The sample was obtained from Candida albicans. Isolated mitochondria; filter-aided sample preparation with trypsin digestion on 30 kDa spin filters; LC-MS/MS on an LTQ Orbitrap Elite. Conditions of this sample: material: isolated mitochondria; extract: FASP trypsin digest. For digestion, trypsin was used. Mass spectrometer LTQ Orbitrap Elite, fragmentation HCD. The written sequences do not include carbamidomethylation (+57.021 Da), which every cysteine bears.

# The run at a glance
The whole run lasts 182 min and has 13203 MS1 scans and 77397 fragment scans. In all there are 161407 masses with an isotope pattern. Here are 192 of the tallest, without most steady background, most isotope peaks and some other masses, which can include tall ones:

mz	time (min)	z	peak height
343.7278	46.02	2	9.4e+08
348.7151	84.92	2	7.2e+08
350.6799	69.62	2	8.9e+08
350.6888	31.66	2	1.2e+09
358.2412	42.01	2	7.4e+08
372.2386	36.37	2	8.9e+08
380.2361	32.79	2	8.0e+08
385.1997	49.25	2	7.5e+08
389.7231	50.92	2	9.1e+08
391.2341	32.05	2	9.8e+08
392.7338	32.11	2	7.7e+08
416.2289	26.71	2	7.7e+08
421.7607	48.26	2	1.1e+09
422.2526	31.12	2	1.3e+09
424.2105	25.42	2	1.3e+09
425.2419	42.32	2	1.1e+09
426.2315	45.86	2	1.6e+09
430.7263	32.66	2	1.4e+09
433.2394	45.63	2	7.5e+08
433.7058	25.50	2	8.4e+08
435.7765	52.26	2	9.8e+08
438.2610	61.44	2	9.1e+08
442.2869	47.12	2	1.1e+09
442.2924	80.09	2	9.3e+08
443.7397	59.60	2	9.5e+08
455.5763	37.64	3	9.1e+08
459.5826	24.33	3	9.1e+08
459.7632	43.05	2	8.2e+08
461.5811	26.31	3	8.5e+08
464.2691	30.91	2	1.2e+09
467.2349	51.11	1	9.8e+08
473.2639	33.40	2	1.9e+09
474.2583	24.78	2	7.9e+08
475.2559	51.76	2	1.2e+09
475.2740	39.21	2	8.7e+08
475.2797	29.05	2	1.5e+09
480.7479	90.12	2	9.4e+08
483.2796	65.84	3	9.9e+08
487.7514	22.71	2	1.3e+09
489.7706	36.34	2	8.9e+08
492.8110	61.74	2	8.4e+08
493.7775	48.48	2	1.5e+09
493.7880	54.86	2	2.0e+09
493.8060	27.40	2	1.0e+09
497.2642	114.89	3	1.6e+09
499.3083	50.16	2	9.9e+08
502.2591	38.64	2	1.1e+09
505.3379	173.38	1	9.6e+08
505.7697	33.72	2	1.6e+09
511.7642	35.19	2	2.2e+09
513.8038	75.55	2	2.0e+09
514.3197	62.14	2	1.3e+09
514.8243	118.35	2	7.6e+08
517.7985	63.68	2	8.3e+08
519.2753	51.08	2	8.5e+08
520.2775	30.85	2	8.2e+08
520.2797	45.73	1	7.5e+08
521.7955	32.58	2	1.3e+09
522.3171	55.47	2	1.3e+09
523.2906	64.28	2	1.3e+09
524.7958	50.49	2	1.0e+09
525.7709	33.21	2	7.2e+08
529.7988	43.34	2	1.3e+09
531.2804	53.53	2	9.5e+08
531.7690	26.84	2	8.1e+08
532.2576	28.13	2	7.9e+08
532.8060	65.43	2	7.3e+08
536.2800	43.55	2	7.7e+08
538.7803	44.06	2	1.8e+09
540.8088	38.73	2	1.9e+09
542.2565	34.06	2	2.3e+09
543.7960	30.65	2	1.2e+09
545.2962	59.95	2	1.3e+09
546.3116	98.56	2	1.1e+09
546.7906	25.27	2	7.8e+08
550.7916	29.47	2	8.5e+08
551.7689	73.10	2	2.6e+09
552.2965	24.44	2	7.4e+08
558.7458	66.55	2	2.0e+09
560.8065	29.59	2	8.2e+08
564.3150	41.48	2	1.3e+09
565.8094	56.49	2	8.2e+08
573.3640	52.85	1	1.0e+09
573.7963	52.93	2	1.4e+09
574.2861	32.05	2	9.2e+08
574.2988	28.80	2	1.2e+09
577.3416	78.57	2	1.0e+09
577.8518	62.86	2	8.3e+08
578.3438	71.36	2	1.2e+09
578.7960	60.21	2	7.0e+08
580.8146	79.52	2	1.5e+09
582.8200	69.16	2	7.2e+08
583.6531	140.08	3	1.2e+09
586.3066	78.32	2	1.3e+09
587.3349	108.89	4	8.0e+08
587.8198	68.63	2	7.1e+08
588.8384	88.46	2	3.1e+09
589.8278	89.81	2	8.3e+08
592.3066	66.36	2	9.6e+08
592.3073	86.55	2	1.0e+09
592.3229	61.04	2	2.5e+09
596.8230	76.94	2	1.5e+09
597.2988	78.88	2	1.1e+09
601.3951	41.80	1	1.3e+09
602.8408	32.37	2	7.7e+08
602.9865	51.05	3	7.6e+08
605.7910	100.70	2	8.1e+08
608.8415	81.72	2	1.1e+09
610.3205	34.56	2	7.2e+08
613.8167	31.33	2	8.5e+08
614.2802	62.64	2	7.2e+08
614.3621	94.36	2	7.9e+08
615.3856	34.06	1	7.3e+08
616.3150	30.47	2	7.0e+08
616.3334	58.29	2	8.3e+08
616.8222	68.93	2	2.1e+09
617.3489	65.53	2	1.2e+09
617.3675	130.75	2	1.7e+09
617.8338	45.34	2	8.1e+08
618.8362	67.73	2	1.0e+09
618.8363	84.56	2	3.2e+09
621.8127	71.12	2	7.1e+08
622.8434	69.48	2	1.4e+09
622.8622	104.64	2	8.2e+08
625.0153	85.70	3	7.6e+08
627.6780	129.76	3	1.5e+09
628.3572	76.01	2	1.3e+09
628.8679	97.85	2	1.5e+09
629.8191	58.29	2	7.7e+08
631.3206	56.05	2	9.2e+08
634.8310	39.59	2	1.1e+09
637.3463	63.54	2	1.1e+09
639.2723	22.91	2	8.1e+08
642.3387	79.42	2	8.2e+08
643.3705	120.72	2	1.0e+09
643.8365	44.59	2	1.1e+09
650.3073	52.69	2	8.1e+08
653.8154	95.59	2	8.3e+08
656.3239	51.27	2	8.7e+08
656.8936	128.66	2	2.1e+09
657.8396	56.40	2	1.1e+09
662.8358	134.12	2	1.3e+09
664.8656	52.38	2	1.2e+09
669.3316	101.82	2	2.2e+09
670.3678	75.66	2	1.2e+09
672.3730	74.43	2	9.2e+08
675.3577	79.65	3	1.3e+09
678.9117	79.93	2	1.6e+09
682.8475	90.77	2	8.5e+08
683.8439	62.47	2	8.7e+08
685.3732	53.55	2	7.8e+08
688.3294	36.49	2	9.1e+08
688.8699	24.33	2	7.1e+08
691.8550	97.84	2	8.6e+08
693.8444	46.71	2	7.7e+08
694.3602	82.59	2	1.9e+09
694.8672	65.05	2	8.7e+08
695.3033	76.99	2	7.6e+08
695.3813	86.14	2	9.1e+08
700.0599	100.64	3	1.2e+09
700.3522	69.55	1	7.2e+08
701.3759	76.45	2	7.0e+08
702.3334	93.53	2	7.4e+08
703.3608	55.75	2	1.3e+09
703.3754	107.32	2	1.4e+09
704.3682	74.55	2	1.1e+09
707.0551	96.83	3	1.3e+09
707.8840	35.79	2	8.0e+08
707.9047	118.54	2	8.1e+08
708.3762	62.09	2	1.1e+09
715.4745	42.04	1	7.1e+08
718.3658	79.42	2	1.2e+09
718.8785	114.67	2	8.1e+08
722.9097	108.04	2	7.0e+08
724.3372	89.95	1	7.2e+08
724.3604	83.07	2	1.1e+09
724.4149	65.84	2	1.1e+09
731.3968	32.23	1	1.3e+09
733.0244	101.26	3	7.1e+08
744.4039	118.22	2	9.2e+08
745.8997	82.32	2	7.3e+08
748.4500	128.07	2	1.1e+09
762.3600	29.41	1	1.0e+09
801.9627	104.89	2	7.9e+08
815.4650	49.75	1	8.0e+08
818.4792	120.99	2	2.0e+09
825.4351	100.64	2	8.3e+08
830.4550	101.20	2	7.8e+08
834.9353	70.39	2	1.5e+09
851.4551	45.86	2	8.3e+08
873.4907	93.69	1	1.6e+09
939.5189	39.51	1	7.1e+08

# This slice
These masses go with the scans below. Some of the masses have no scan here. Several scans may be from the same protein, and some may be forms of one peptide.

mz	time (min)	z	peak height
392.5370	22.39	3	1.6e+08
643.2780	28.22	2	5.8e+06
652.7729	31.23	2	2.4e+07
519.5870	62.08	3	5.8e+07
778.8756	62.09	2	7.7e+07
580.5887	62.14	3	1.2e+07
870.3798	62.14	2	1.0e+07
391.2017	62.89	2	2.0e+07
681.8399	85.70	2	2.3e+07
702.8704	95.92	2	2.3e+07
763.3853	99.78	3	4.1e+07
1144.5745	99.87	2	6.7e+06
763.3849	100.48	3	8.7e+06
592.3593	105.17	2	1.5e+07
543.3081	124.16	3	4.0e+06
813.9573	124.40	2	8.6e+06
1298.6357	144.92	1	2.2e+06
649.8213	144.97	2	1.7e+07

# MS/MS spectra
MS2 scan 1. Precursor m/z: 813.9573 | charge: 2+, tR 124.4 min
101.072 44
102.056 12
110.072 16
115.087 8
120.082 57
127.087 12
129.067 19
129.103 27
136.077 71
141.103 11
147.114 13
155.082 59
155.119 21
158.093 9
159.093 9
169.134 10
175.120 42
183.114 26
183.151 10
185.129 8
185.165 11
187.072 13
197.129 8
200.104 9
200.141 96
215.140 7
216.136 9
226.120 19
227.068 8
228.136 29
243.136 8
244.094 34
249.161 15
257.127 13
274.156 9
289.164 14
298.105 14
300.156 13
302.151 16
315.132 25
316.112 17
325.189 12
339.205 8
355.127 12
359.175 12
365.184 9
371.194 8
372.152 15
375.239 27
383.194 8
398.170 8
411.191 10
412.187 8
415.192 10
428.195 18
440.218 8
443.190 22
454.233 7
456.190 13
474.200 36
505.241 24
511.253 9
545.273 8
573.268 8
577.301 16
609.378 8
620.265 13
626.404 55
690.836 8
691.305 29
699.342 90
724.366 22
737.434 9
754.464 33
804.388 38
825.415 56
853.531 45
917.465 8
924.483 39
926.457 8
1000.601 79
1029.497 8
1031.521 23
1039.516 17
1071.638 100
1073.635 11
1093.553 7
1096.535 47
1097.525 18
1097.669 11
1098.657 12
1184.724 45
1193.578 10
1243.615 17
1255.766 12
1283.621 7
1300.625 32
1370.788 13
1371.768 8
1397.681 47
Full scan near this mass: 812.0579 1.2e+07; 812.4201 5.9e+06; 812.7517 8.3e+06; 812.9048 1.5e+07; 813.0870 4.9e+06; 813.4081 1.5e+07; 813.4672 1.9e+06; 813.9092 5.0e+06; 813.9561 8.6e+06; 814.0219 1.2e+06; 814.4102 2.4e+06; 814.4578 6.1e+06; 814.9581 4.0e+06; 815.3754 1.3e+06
Interpretation: GAQDALAFVQPQLLR
Match confidence: almost certain, 99%
Source protein: ATP-binding cassette glutathione S-conjugate transporter (YCF1, A0A1D8PR42)
Ions assigned: 101.07 (a2); 120.08 (immonium F); 129.07 (b2); 158.09 (y1-17); 175.12 (y1); 257.13 (b3); 300.16 (DAL internal); 315.13 (AQD internal); 339.21 (PQL internal); 355.13 (b4-17); 371.19 (DALA internal); 372.15 (b4); 443.19 (b5); 609.38 (y5-17); 626.40 (y5); 737.43 (y6-17); 754.46 (y6); 853.53 (y7); 1000.60 (y8); 1071.64 (y9); 1184.72 (y10); 1255.77 (y11); 1370.79 (y12)
Likely co-fragmented peptide: NLPGFGDVTFSDISR (2+, m/z 812.91): 228.14 (b2); 325.19 (b3); 375.24 (y3); 577.30 (y5); 724.37 (y6); 825.42 (y7); 924.48 (y8); 1039.52 (y9); 1096.54 (y10); 1300.63 (y12); 1397.68 (y13)

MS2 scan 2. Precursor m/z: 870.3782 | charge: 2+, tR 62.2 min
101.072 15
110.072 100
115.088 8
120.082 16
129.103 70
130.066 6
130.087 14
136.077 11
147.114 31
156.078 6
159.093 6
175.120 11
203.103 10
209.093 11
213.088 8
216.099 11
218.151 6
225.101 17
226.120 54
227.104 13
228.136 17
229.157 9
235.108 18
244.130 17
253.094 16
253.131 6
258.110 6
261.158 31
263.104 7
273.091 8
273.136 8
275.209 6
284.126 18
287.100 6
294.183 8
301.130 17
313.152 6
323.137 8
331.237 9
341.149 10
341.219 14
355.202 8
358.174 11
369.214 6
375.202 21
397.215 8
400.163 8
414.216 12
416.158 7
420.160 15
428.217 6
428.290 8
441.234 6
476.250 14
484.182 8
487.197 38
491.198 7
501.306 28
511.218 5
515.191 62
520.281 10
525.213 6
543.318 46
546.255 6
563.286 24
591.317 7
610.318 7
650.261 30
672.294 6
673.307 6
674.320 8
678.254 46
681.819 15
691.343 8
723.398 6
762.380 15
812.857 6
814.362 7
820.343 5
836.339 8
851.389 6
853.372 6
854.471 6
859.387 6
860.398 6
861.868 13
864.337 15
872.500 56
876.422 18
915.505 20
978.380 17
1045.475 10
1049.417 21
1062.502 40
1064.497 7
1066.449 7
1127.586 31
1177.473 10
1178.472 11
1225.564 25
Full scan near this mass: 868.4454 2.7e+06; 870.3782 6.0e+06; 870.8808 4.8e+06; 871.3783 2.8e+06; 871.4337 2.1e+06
Interpretation: DFDHYWNAQSTNNK
Match confidence: almost certain, 99%
Source protein: ATP-binding cassette glutathione S-conjugate transporter (YCF1, A0A1D8PR42)
Ions assigned: 101.07 (immonium Q); 110.07 (immonium H); 120.08 (immonium F); 129.10 (y1-18); 130.09 (y1-17); 136.08 (immonium Y); 147.11 (y1); 159.09 (immonium W); 216.10 (QS internal); 225.10 (DH-28 internal); 235.11 (a2); 244.13 (y2-17); 253.09 (DH internal); 261.16 (y2); 263.10 (b2); 273.14 (HY-28 internal); 301.13 (HY internal); 358.17 (y3-17); 375.20 (y3); 400.16 (FDH internal); 416.16 (DHY internal); 476.25 (y4); 487.20 (a4); 515.19 (b4); 525.21 (b8^2+); 546.26 (y5-17); 563.29 (y5); 650.26 (a5); 673.31 (y11-17^2+); 674.32 (y6-17); 678.25 (b5); 681.82 (y11^2+); 691.34 (y6); 762.38 (y7); 836.34 (a6); 861.87 (precursor-17^2+); 864.34 (b6); 876.42 (y8); 978.38 (b7); 1045.48 (y9-17); 1049.42 (b8); 1062.50 (y9); 1177.47 (b9); 1178.47 (b9 M+1); 1225.56 (y10)

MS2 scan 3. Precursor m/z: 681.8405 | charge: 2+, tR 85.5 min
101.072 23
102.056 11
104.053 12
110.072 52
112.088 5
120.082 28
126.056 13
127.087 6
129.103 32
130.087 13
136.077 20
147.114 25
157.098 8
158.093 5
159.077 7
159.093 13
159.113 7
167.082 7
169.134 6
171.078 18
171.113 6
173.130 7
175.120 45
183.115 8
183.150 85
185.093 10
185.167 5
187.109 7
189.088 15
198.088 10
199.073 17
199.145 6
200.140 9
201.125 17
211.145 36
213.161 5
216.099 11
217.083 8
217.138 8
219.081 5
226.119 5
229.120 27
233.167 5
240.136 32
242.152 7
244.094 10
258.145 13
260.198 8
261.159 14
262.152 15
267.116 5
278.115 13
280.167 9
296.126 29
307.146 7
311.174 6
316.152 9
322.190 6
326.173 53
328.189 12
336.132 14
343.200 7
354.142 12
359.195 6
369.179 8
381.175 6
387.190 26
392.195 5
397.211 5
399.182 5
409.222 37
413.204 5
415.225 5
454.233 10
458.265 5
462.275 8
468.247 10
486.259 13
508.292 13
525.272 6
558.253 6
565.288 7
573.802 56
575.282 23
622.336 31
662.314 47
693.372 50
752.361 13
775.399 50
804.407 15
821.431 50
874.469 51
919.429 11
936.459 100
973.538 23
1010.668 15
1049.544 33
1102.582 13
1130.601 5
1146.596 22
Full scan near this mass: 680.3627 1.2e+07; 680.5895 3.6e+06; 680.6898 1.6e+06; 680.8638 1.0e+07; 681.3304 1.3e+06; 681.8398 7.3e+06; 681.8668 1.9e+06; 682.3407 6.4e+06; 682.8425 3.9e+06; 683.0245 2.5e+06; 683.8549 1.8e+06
Interpretation: ESPLDQANVFSR
Match confidence: almost certain, 99%
Source protein: ATP-binding cassette glutathione S-conjugate transporter (YCF1, A0A1D8PR42)
Ions assigned: 101.07 (immonium Q); 102.06 (a1); 112.09 (immonium R-17); 120.08 (immonium F); 158.09 (y1-17); 175.12 (y1); 189.09 (a2); 199.07 (b2-18); 217.08 (b2); 262.15 (y2); 296.13 (b3-18); 326.17 (PLD internal); 392.20 (y3-17); 409.22 (y3); 413.20 (SPLD internal); 454.23 (PLDQ internal); 508.29 (y4); 525.27 (y9^2+); 565.29 (y10-17^2+); 573.80 (y10^2+); 622.34 (y5); 693.37 (y6); 804.41 (y7-17); 821.43 (y7); 919.43 (y8-17); 936.46 (y8); 1049.54 (y9); 1146.60 (y10)
Likely co-fragmented peptide: ASVEVVISPTSDR (2+, m/z 680.36): 159.08 (b2); 258.15 (b3); 387.19 (b4); 486.26 (b5); 575.28 (y5); 662.31 (y6); 775.40 (y7); 874.47 (y8); 973.54 (y9); 1102.58 (y10)

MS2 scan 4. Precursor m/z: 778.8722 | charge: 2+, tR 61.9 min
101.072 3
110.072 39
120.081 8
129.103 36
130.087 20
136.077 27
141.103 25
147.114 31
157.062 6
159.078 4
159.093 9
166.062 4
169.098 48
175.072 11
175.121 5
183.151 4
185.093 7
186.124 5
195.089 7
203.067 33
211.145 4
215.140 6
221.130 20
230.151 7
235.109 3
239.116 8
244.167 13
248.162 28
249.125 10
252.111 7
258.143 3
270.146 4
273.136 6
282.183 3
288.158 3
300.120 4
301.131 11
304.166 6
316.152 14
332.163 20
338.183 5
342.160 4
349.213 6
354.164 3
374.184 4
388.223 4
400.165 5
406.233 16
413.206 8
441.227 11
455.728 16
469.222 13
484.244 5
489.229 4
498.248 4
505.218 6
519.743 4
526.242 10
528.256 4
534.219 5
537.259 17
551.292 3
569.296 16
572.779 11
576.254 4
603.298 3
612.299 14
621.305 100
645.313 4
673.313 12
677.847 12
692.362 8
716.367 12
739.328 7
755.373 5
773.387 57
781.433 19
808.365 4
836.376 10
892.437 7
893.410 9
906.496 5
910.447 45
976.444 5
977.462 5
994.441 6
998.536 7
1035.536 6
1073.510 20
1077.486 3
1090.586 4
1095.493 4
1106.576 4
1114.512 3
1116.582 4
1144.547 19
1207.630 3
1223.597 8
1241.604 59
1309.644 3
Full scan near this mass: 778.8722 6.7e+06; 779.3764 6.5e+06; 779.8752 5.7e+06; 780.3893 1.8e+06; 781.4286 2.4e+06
Interpretation: SDIPAYHGFYGTTK
Match confidence: highly likely, 90%
Source protein: Probable circularly permuted 1,3-beta-glucanase PGA52 (PGA52, Q59L72)
Ions assigned: 110.07 (immonium H); 120.08 (immonium F); 129.10 (y1-18); 130.09 (y1-17); 136.08 (immonium Y); 141.10 (PA-28 internal); 147.11 (y1); 159.08 (GT internal); 169.10 (PA internal); 175.07 (a2); 183.15 (IP-28 internal); 195.09 (HG internal); 203.07 (b2); 211.15 (IP internal); 230.15 (y2-18); 235.11 (AY internal); 248.16 (y2); 273.14 (YH-28 internal); 282.18 (IPA internal); 288.16 (a3); 301.13 (YH internal); 316.15 (b3); 332.16 (PAY internal); 342.16 (HGF internal); 349.21 (y3); 388.22 (y4-18); 406.23 (y4); 413.21 (b4); 455.73 (y8^2+); 469.22 (PAYH internal); 484.24 (b5); 526.24 (PAYHG internal); 528.26 (y9-18^2+); 537.26 (y9^2+); 569.30 (y5); 572.78 (y10^2+); 612.30 (y11-18^2+); 621.31 (y11^2+); 673.31 (PAYHGF internal); 677.85 (y12^2+); 716.37 (y6); 755.37 (y7-18); 773.39 (y7); 892.44 (y8-18); 910.45 (y8); 1073.51 (y9); 1144.55 (y10); 1223.60 (y11-18); 1241.60 (y11)
Likely co-fragmented peptide: TFTTAETITNATSAK (2+, m/z 778.90): 249.13 (b2); 692.36 (y7); 906.50 (y9); 1035.54 (y10); 1106.58 (y11); 1207.63 (y12)

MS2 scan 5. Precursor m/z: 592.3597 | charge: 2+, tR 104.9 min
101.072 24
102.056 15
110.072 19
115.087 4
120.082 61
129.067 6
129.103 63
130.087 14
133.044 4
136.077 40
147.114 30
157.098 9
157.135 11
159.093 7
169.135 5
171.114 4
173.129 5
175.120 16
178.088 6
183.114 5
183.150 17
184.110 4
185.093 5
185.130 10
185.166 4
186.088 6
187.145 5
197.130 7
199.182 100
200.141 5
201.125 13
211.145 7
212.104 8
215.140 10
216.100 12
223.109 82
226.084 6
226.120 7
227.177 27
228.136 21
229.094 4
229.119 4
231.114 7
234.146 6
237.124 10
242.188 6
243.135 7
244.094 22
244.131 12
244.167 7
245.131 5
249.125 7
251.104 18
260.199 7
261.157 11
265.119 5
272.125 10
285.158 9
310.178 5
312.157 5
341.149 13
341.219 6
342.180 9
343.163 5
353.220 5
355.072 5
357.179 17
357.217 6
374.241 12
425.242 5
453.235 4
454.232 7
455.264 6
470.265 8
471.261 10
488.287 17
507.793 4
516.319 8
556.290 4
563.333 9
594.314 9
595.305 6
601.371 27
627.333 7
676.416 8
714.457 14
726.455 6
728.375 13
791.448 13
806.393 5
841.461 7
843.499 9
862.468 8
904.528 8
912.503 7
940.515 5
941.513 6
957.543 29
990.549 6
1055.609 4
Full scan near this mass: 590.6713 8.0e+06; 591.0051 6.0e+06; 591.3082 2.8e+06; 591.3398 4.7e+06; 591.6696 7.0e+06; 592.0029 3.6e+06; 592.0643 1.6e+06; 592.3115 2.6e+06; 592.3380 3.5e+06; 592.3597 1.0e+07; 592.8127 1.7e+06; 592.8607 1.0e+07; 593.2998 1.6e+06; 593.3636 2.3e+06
Interpretation: LINEILNNIK
Match confidence: almost certain, 99%
Source protein: ATP-binding cassette glutathione S-conjugate transporter (YCF1, A0A1D8PR42)
Ions assigned: 102.06 (immonium E); 129.10 (y1-18); 130.09 (y1-17); 147.11 (y1); 199.18 (a2); 227.18 (b2); 242.19 (y2-18); 260.20 (y2); 341.22 (b3); 342.18 (LNN internal); 357.18 (INE internal); 357.22 (y3-17); 374.24 (y3); 453.24 (b4-17); 455.26 (ILNN internal); 470.27 (b4); 471.26 (y4-17); 488.29 (y4); 601.37 (y5); 714.46 (y6); 843.50 (y7); 940.52 (y8-17); 941.51 (y8-17 M+1); 957.54 (y8)

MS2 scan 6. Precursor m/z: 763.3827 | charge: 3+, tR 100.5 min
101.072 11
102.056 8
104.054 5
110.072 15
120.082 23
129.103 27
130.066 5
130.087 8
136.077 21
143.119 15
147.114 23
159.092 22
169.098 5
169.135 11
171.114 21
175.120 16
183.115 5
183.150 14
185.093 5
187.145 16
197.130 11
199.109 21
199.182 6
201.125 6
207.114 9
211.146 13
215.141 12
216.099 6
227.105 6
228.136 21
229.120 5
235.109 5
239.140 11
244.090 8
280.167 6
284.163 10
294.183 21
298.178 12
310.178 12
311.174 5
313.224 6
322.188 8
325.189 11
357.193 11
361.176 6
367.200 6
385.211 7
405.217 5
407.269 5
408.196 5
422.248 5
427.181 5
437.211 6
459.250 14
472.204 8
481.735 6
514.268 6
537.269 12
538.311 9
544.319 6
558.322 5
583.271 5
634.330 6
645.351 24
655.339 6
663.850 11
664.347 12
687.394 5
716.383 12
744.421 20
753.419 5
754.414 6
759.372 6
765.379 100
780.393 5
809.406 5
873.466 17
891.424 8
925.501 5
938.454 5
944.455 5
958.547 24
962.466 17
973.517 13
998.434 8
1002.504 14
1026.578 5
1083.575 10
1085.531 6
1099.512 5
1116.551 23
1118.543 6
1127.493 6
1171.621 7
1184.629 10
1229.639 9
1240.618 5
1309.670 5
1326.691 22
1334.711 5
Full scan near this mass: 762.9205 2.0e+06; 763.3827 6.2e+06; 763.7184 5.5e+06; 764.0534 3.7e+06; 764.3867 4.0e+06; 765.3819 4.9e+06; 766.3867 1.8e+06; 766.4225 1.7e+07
Interpretation: TPVSFSGTNAPLNEEVSVHFR
Match confidence: almost certain, 99%
Source protein: Probable circularly permuted 1,3-beta-glucanase PGA52 (PGA52, Q59L72)
Ions assigned: 102.06 (immonium E); 110.07 (immonium H); 120.08 (immonium F); 171.11 (a2); 175.12 (y1); 199.11 (b2); 280.17 (b3-18); 284.16 (PVS internal); 298.18 (b3); 322.19 (y2); 325.19 (PLN internal); 367.20 (b4-18); 385.21 (b4); 459.25 (y3); 472.20 (NEEV internal); 514.27 (b5-18); 558.32 (y4); 645.35 (y5); 655.34 (y11-17^2+); 663.85 (y11^2+); 664.35 (y11^2+ M+1); 744.42 (y6); 759.37 (b8-18); 873.47 (y7); 891.42 (b9); 944.46 (b10-18); 962.47 (b10); 1002.50 (y8); 1085.53 (y20-17^2+); 1099.51 (y9-17); 1116.55 (y9); 1229.64 (y10); 1309.67 (y11-17); 1326.69 (y11)

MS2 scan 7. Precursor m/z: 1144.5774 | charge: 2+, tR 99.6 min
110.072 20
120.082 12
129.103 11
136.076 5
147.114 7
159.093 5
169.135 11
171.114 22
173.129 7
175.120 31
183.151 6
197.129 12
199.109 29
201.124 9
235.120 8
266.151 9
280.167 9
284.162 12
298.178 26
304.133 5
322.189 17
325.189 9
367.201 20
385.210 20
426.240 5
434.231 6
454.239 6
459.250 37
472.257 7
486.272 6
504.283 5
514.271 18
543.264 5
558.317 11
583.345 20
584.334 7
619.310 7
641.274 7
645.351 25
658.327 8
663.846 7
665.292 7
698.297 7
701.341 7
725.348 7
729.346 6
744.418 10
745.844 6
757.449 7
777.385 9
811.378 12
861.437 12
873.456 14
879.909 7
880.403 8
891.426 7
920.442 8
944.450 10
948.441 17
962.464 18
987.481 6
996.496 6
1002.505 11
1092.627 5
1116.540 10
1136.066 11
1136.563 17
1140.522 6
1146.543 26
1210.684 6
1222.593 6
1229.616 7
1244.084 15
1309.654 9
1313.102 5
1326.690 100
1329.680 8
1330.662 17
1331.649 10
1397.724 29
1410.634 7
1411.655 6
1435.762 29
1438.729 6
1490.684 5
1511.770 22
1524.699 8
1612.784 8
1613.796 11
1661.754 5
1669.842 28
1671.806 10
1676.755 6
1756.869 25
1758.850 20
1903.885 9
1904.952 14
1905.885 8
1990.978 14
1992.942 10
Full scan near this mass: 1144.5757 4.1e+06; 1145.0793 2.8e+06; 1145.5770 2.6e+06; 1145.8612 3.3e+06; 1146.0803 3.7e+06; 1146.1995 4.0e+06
Same neutral mass as scan 6, in a different charge state. Shared peaks include that scan's y4, y5, y6, y7, y8, y9, y11 and y11^2+.
Interpretation: TPVSFSGTNAPLNEEVSVHFR
Match confidence: almost certain, 99%
Source protein: Probable circularly permuted 1,3-beta-glucanase PGA52 (PGA52, Q59L72)
Ions assigned: 110.07 (immonium H); 120.08 (immonium F); 169.14 (PV-28 internal); 171.11 (a2); 175.12 (y1); 197.13 (PV internal); 199.11 (b2); 266.15 (PVS-18 internal); 280.17 (b3-18); 284.16 (PVS internal); 298.18 (b3); 322.19 (y2); 325.19 (PLN internal); 367.20 (b4-18); 385.21 (b4); 459.25 (y3); 514.27 (b5-18); 558.32 (y4); 619.31 (b6); 645.35 (y5); 658.33 (b7-18); 663.85 (y11^2+); 744.42 (y6); 777.39 (b8); 873.46 (y7); 891.43 (b9); 944.45 (b10-18); 962.46 (b10); 987.48 (y18-17^2+); 1002.51 (y8); 1116.54 (y9); 1136.07 (precursor-17^2+); 1136.56 (precursor-17^2+ M+1); 1309.65 (y11-17); 1326.69 (y11); 1397.72 (y12); 1511.77 (y13); 1669.84 (y15); 1756.87 (y16); 1990.98 (y18)

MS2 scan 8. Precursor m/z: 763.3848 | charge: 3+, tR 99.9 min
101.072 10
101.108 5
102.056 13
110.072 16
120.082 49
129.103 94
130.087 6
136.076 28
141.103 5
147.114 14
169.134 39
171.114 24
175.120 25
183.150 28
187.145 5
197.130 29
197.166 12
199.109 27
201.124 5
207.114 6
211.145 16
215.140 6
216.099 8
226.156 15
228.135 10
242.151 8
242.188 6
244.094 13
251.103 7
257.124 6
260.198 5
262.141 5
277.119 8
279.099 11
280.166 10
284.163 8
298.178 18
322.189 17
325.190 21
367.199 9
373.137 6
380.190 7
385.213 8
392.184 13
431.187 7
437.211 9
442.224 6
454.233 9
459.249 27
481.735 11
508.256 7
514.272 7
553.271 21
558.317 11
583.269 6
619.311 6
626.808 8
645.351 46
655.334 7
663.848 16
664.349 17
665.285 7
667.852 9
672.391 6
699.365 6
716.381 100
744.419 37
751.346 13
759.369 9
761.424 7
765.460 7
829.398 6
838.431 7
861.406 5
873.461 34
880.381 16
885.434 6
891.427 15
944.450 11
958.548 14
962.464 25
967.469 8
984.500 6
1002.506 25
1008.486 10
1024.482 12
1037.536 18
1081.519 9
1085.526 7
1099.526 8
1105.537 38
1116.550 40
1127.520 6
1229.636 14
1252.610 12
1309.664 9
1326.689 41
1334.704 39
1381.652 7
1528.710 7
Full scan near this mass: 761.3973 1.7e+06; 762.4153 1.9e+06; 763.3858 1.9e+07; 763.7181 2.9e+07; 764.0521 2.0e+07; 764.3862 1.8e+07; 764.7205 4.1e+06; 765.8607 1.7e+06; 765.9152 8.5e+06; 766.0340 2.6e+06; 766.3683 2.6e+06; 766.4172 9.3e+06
Same precursor as scan 6. Recurring here: scan 6's y5, y6, y7, y8, y9, y10, y11 and y11^2+.
Interpretation: TPVSFSGTNAPLNEEVSVHFR
Match confidence: almost certain, 99%
Source protein: Probable circularly permuted 1,3-beta-glucanase PGA52 (PGA52, Q59L72)
Ions assigned: 102.06 (immonium E); 110.07 (immonium H); 120.08 (immonium F); 171.11 (a2); 175.12 (y1); 199.11 (b2); 280.17 (b3-18); 284.16 (PVS internal); 298.18 (b3); 322.19 (y2); 325.19 (PLN internal); 367.20 (b4-18); 373.14 (NEE internal); 385.21 (b4); 442.22 (y3-17); 454.23 (PLNE internal); 459.25 (y3); 514.27 (b5-18); 558.32 (y4); 619.31 (b6); 645.35 (y5); 655.33 (y11-17^2+); 663.85 (y11^2+); 664.35 (y11^2+ M+1); 699.37 (y12^2+); 744.42 (y6); 759.37 (b8-18); 873.46 (y7); 891.43 (b9); 944.45 (b10-18); 962.46 (b10); 984.50 (y8-18); 1002.51 (y8); 1099.53 (y9-17); 1116.55 (y9); 1229.64 (y10); 1309.66 (y11-17); 1326.69 (y11)

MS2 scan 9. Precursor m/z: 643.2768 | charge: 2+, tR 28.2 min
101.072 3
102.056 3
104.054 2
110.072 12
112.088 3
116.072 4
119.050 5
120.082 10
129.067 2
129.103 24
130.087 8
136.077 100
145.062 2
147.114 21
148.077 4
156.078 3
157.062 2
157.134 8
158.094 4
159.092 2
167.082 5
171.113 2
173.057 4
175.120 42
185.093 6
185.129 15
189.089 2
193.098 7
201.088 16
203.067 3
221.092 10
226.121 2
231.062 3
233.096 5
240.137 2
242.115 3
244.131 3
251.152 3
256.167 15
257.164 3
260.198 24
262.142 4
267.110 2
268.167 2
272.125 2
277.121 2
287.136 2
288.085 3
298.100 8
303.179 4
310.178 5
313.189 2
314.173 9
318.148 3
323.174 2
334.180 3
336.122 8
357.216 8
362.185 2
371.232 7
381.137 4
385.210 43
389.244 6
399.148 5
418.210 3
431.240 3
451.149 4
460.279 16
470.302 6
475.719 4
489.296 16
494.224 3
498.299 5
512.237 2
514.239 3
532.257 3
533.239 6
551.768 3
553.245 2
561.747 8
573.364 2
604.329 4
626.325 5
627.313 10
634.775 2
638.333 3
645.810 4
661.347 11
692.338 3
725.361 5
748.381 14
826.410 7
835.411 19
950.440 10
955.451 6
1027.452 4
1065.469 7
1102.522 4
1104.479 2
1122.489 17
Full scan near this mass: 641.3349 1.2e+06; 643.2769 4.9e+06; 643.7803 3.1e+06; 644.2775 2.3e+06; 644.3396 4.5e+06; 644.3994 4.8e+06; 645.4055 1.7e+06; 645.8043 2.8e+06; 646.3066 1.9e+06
Interpretation: YGDDSSGDWKR
Match confidence: almost certain, 99%
Source protein: Probable circularly permuted 1,3-beta-glucanase PGA52 (PGA52, Q59L72)
Ions assigned: 112.09 (immonium R-17); 136.08 (immonium Y); 158.09 (y1-17); 159.09 (immonium W); 175.12 (y1); 193.10 (a2); 221.09 (b2); 288.09 (GDD internal); 336.12 (b3); 418.21 (y7^2+); 451.15 (b4); 475.72 (y8^2+); 489.30 (y3); 533.24 (y9^2+); 561.75 (y10^2+); 604.33 (y4); 661.35 (y5); 748.38 (y6); 835.41 (y7); 950.44 (y8); 1065.47 (y9); 1104.48 (y10-18); 1122.49 (y10)

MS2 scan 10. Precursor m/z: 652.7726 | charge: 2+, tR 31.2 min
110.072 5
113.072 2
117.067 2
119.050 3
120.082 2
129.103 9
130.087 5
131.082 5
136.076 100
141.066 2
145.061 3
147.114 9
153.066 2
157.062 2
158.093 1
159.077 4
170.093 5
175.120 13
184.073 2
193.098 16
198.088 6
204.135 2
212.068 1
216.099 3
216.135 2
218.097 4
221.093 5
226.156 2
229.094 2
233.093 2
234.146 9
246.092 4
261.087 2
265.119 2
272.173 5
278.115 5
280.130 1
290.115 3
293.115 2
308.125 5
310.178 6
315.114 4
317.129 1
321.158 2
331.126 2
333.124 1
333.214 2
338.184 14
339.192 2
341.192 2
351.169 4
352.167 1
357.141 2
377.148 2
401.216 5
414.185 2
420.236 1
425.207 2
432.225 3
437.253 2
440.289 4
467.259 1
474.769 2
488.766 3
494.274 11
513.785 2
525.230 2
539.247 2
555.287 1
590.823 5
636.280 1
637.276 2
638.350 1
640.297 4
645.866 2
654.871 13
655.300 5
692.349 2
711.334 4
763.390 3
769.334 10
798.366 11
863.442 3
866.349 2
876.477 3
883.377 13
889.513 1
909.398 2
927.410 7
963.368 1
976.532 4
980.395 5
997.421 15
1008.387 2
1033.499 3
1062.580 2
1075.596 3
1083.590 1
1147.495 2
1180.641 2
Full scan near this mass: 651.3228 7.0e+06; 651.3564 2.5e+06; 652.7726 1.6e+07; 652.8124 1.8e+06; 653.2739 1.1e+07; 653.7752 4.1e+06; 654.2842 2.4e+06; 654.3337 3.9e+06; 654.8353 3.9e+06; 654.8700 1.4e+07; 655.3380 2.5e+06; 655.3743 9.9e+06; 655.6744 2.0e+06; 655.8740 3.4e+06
Interpretation: SGYNNDCGVYR
Match confidence: almost certain, 99%
Source protein: Probable circularly permuted 1,3-beta-glucanase PGA52 (PGA52, Q59L72)
Ions assigned: 117.07 (a2); 136.08 (immonium Y); 145.06 (b2); 158.09 (y1-17); 175.12 (y1); 193.10 (GY-28 internal); 221.09 (GY internal); 229.09 (NN internal); 278.12 (YN internal); 280.13 (a3); 290.12 (b3-18); 308.13 (b3); 317.13 (CGV internal); 321.16 (y2-17); 338.18 (y2); 437.25 (y3); 494.27 (y4); 637.28 (y5-17); 769.33 (y6); 866.35 (y7-17); 883.38 (y7); 980.40 (y8-17); 997.42 (y8)

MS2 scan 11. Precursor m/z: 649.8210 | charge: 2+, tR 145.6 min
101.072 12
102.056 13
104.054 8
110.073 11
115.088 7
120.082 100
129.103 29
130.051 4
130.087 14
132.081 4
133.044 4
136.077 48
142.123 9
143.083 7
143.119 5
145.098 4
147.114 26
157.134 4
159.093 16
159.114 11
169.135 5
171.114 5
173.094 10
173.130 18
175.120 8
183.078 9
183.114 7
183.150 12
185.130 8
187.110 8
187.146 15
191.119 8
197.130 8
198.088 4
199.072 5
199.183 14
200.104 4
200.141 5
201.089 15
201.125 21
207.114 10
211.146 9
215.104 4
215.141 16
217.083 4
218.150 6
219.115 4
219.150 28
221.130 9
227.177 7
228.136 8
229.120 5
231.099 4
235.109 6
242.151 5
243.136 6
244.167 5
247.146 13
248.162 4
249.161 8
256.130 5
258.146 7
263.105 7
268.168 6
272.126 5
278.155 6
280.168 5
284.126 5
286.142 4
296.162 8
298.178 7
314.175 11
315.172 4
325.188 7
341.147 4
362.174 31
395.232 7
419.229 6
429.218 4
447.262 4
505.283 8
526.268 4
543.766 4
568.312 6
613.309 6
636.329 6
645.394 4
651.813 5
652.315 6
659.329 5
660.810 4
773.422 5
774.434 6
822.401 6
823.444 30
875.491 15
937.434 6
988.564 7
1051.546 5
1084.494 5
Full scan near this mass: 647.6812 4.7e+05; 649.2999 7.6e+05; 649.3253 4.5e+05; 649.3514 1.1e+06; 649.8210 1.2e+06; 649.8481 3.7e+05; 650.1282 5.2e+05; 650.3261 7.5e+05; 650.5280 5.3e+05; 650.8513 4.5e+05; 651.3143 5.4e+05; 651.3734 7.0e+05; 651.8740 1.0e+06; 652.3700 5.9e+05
Interpretation: ITFDWMGGLMK
Match confidence: almost certain, 99%
Source protein: ATP-binding cassette glutathione S-conjugate transporter (YCF1, A0A1D8PR42)
Ions assigned: 104.05 (immonium M); 120.08 (immonium F); 129.10 (y1-18); 130.09 (y1-17); 147.11 (y1); 159.09 (immonium W); 187.15 (a2); 197.13 (b2-18); 215.14 (b2); 228.14 (GGL internal); 278.16 (y2); 505.28 (y5); 636.33 (y6); 822.40 (y7); 937.43 (y8); 1084.49 (y9)
Likely co-fragmented peptide: VFDIPLSMFTK (2+, m/z 649.35): 247.15 (b2); 248.16 (y2); 362.17 (b3); 395.23 (y3); 613.31 (y5); 823.44 (y7)

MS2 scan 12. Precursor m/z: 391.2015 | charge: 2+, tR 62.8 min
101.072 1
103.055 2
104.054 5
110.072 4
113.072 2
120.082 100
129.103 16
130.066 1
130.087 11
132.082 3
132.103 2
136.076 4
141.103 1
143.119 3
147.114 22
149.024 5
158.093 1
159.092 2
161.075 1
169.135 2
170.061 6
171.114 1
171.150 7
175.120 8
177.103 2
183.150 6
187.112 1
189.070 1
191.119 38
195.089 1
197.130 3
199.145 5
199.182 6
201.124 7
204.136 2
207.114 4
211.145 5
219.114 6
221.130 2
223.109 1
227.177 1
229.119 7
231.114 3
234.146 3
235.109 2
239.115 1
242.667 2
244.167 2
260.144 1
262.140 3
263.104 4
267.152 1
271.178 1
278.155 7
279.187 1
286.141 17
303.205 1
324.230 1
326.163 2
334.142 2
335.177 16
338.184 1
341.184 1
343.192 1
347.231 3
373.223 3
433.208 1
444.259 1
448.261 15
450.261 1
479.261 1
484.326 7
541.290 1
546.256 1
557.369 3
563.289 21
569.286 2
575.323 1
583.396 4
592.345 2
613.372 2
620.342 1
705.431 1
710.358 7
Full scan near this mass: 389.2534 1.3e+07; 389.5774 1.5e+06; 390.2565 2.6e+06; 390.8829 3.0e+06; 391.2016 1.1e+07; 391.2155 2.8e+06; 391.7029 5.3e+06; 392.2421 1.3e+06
Interpretation: AFDLGMK
Match confidence: almost certain, 99%
Source protein: ATP-binding cassette glutathione S-conjugate transporter (YCF1, A0A1D8PR42)
Ions assigned: 104.05 (immonium M); 120.08 (immonium F); 129.10 (y1-18); 130.09 (y1-17); 143.12 (LG-28 internal); 147.11 (y1); 161.08 (GM-28 internal); 171.11 (LG internal); 189.07 (GM internal); 191.12 (a2); 201.12 (DL-28 internal); 219.11 (b2); 229.12 (DL internal); 235.11 (FD-28 internal); 260.14 (y2-18); 263.10 (FD internal); 278.16 (y2); 286.14 (DLG internal); 334.14 (b3); 335.18 (y3); 433.21 (FDLG internal); 448.26 (y4); 563.29 (y5); 710.36 (y6)

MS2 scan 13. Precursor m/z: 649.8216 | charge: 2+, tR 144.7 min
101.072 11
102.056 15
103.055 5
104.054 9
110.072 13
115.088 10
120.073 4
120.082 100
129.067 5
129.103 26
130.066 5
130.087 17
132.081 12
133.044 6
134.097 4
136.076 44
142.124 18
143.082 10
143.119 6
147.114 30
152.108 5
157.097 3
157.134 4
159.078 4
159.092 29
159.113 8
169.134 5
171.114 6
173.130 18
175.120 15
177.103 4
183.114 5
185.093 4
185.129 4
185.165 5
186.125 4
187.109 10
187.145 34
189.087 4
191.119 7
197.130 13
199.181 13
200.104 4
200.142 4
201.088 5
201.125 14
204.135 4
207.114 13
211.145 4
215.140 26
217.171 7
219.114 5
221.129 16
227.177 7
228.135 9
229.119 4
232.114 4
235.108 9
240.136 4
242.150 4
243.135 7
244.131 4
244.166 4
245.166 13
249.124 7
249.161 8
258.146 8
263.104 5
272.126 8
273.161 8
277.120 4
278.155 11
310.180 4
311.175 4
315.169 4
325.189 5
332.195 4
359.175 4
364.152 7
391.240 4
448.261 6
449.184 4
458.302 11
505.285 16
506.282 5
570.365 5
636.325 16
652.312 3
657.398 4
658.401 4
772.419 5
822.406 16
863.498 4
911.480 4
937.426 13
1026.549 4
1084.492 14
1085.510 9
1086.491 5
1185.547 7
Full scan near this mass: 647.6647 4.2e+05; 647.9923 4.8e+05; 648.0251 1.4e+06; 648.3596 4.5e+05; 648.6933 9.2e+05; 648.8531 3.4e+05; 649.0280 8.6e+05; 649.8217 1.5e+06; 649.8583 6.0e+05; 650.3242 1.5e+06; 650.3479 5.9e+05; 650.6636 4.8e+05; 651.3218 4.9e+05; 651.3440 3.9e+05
The same precursor as scan 11. Shared peaks include scan 11's b2, y1, y2, y5, y6, y7 and y8.
Interpretation: ITFDWMGGLMK
Match confidence: almost certain, 99%
Source protein: ATP-binding cassette glutathione S-conjugate transporter (YCF1, A0A1D8PR42)
Ions assigned: 104.05 (immonium M); 120.08 (immonium F); 129.10 (y1-18); 130.09 (y1-17); 147.11 (y1); 159.09 (immonium W); 187.15 (a2); 197.13 (b2-18); 215.14 (b2); 228.14 (GGL internal); 278.16 (y2); 359.18 (MGGL internal); 364.15 (TFD internal); 391.24 (y3); 448.26 (y4); 449.18 (FDW internal); 505.29 (y5); 636.33 (y6); 822.41 (y7); 937.43 (y8); 1185.55 (y10)

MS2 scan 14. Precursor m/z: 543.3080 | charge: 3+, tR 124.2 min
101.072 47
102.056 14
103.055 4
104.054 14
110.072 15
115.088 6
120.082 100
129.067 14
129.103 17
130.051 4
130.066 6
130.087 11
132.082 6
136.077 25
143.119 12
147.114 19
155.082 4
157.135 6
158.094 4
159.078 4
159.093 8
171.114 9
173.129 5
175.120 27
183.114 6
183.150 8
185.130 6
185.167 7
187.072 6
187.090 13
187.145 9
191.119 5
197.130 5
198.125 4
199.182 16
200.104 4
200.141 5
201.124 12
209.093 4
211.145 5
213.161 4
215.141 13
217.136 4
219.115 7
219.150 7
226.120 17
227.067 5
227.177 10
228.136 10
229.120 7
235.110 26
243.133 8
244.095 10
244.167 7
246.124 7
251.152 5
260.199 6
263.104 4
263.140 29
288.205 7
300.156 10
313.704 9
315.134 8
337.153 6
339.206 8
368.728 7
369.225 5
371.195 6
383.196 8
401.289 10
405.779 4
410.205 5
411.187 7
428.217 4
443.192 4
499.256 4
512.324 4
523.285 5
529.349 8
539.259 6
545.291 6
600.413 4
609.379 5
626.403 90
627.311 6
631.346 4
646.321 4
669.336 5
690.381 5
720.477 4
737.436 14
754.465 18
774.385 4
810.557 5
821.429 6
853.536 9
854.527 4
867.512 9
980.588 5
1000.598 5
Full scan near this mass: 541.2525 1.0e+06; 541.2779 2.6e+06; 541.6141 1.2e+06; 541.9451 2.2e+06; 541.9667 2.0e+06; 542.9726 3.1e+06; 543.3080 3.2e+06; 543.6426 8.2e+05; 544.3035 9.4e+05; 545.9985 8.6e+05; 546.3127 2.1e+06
Interpretation: GAQDALAFVQPQLLR via the M+1 peak
Match confidence: almost certain, 99%
Source protein: ATP-binding cassette glutathione S-conjugate transporter (YCF1, A0A1D8PR42)
Ions assigned: 101.07 (a2); 120.08 (immonium F); 129.07 (b2); 158.09 (y1-17); 175.12 (y1); 288.21 (y2); 300.16 (DAL internal); 313.70 (y5^2+); 315.13 (AQD internal); 339.21 (PQL internal); 369.23 (y6-17^2+); 371.20 (DALA internal); 401.29 (y3); 428.22 (QDAL internal); 443.19 (b5); 512.32 (y4-17); 529.35 (y4); 609.38 (y5-17); 626.40 (y5); 627.31 (b7); 737.44 (y6-17); 754.47 (y6); 774.39 (b8); 853.54 (y7); 1000.60 (y8)

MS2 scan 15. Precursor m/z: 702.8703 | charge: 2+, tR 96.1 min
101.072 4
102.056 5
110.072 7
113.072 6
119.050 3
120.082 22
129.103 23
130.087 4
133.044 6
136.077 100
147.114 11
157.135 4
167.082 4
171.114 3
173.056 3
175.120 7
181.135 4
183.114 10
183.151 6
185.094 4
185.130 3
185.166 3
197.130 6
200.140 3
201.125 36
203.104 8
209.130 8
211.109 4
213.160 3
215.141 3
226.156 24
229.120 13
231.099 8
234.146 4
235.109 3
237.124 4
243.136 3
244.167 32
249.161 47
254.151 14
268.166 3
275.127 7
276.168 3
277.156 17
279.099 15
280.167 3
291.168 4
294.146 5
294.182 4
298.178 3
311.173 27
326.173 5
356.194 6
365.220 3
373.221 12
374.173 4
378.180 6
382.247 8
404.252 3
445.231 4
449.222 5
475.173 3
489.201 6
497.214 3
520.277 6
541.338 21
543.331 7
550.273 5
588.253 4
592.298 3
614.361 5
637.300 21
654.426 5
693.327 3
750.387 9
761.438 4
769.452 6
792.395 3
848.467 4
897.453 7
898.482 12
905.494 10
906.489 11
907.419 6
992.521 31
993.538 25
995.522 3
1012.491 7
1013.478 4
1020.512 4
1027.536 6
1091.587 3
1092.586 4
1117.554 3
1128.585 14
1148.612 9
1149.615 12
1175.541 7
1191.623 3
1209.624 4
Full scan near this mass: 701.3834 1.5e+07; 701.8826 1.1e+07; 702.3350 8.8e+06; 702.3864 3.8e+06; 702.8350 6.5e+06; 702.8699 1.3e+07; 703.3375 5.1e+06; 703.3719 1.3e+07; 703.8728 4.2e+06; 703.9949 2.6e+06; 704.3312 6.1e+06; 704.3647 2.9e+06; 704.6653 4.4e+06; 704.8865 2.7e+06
Interpretation: YLTEEDLPSLPK
Match confidence: almost certain, 99%
Source protein: ATP-binding cassette glutathione S-conjugate transporter (YCF1, A0A1D8PR42)
Ions assigned: 102.06 (immonium E); 129.10 (y1-18); 130.09 (y1-17); 136.08 (immonium Y); 147.11 (y1); 226.16 (y2-18); 244.17 (y2); 249.16 (a2); 277.16 (b2); 280.17 (LPS-18 internal); 298.18 (LPS internal); 326.17 (DLP internal); 475.17 (TEED internal); 541.34 (y5); 654.43 (y6); 769.45 (y7); 1027.54 (y9); 1128.59 (y10)
Likely co-fragmented peptide: EVYDFLSTACAK (2+, m/z 702.33): 229.12 (b2); 378.18 (y3); 449.22 (y4); 550.27 (y5); 637.30 (y6); 750.39 (y7); 897.45 (y8); 1175.54 (y10)

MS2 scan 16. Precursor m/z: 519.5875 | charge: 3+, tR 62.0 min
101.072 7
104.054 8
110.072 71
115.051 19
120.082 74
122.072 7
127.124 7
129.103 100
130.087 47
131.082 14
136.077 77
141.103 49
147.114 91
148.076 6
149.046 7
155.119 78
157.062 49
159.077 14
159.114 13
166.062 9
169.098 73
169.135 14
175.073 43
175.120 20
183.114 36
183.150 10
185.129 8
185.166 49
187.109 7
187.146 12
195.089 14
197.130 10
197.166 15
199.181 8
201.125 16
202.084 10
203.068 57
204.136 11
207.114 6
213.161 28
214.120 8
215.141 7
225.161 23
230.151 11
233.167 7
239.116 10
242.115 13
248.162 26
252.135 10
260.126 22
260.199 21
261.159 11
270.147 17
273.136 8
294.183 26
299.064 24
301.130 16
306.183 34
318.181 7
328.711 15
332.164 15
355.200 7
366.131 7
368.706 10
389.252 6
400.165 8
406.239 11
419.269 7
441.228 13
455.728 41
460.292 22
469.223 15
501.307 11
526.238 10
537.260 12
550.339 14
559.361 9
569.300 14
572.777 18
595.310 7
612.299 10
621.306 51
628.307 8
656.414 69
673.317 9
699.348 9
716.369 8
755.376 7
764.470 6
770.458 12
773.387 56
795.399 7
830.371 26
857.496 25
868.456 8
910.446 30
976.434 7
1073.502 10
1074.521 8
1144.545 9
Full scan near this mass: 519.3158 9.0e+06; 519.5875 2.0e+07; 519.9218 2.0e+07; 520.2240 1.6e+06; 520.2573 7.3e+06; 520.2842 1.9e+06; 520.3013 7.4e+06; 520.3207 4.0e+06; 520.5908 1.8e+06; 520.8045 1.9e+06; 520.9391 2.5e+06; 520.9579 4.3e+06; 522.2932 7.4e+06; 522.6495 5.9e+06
Same neutral mass as scan 4, at another charge and at about the same time. Recurring here: scan 4's y7, y8, y8^2+, y9, y9^2+, y10, y10^2+ and y11^2+.
Interpretation: SDIPAYHGFYGTTK
Match confidence: almost certain, 99%
Source protein: Probable circularly permuted 1,3-beta-glucanase PGA52 (PGA52, Q59L72)
Ions assigned: 110.07 (immonium H); 120.08 (immonium F); 129.10 (y1-18); 130.09 (y1-17); 136.08 (immonium Y); 147.11 (y1); 175.07 (a2); 203.07 (b2); 230.15 (y2-18); 242.12 (GTT-18 internal); 248.16 (y2); 260.13 (GTT internal); 332.16 (PAY internal); 455.73 (y8^2+); 469.22 (PAYH internal); 537.26 (y9^2+); 569.30 (y5); 572.78 (y10^2+); 612.30 (y11-18^2+); 621.31 (y11^2+); 673.32 (PAYHGF internal); 716.37 (y6); 755.38 (y7-18); 773.39 (y7); 910.45 (y8); 1073.50 (y9); 1144.55 (y10)

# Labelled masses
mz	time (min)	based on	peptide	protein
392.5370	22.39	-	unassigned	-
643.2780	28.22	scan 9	YGDDSSGDWKR	PGA52
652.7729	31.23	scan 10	SGYNNDCGVYR	PGA52
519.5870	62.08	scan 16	SDIPAYHGFYGTTK	PGA52
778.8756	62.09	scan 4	SDIPAYHGFYGTTK	PGA52
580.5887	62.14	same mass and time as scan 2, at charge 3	DFDHYWNAQSTNNK	YCF1
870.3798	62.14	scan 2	DFDHYWNAQSTNNK	YCF1
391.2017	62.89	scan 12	AFDLGMK	YCF1
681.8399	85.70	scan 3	ESPLDQANVFSR	YCF1
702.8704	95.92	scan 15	YLTEEDLPSLPK	YCF1
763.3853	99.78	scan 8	TPVSFSGTNAPLNEEVSVHFR	PGA52
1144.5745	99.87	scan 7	TPVSFSGTNAPLNEEVSVHFR	PGA52
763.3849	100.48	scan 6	TPVSFSGTNAPLNEEVSVHFR	PGA52
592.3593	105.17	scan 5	LINEILNNIK	YCF1
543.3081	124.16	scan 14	GAQDALAFVQPQLLR via the M+1 peak	YCF1
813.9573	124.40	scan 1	GAQDALAFVQPQLLR	YCF1
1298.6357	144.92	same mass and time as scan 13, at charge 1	ITFDWMGGLMK	YCF1
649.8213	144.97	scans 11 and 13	ITFDWMGGLMK	YCF1

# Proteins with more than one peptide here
- Scans 1, 2, 3, 5, 11, 12, 13, 14 and 15: 7 peptides of ATP-binding cassette glutathione S-conjugate transporter (YCF1, A0A1D8PR42). These scans cover residues 250-272, 278-289, 299-312, 334-348, 397-403 and 513-522 of its 1579 residues.
- Scans 4, 6, 7, 8, 9, 10 and 16: 4 peptides of Probable circularly permuted 1,3-beta-glucanase PGA52 (PGA52, Q59L72). These scans cover residues 57-77, 95-105 and 176-200 of its 384 residues.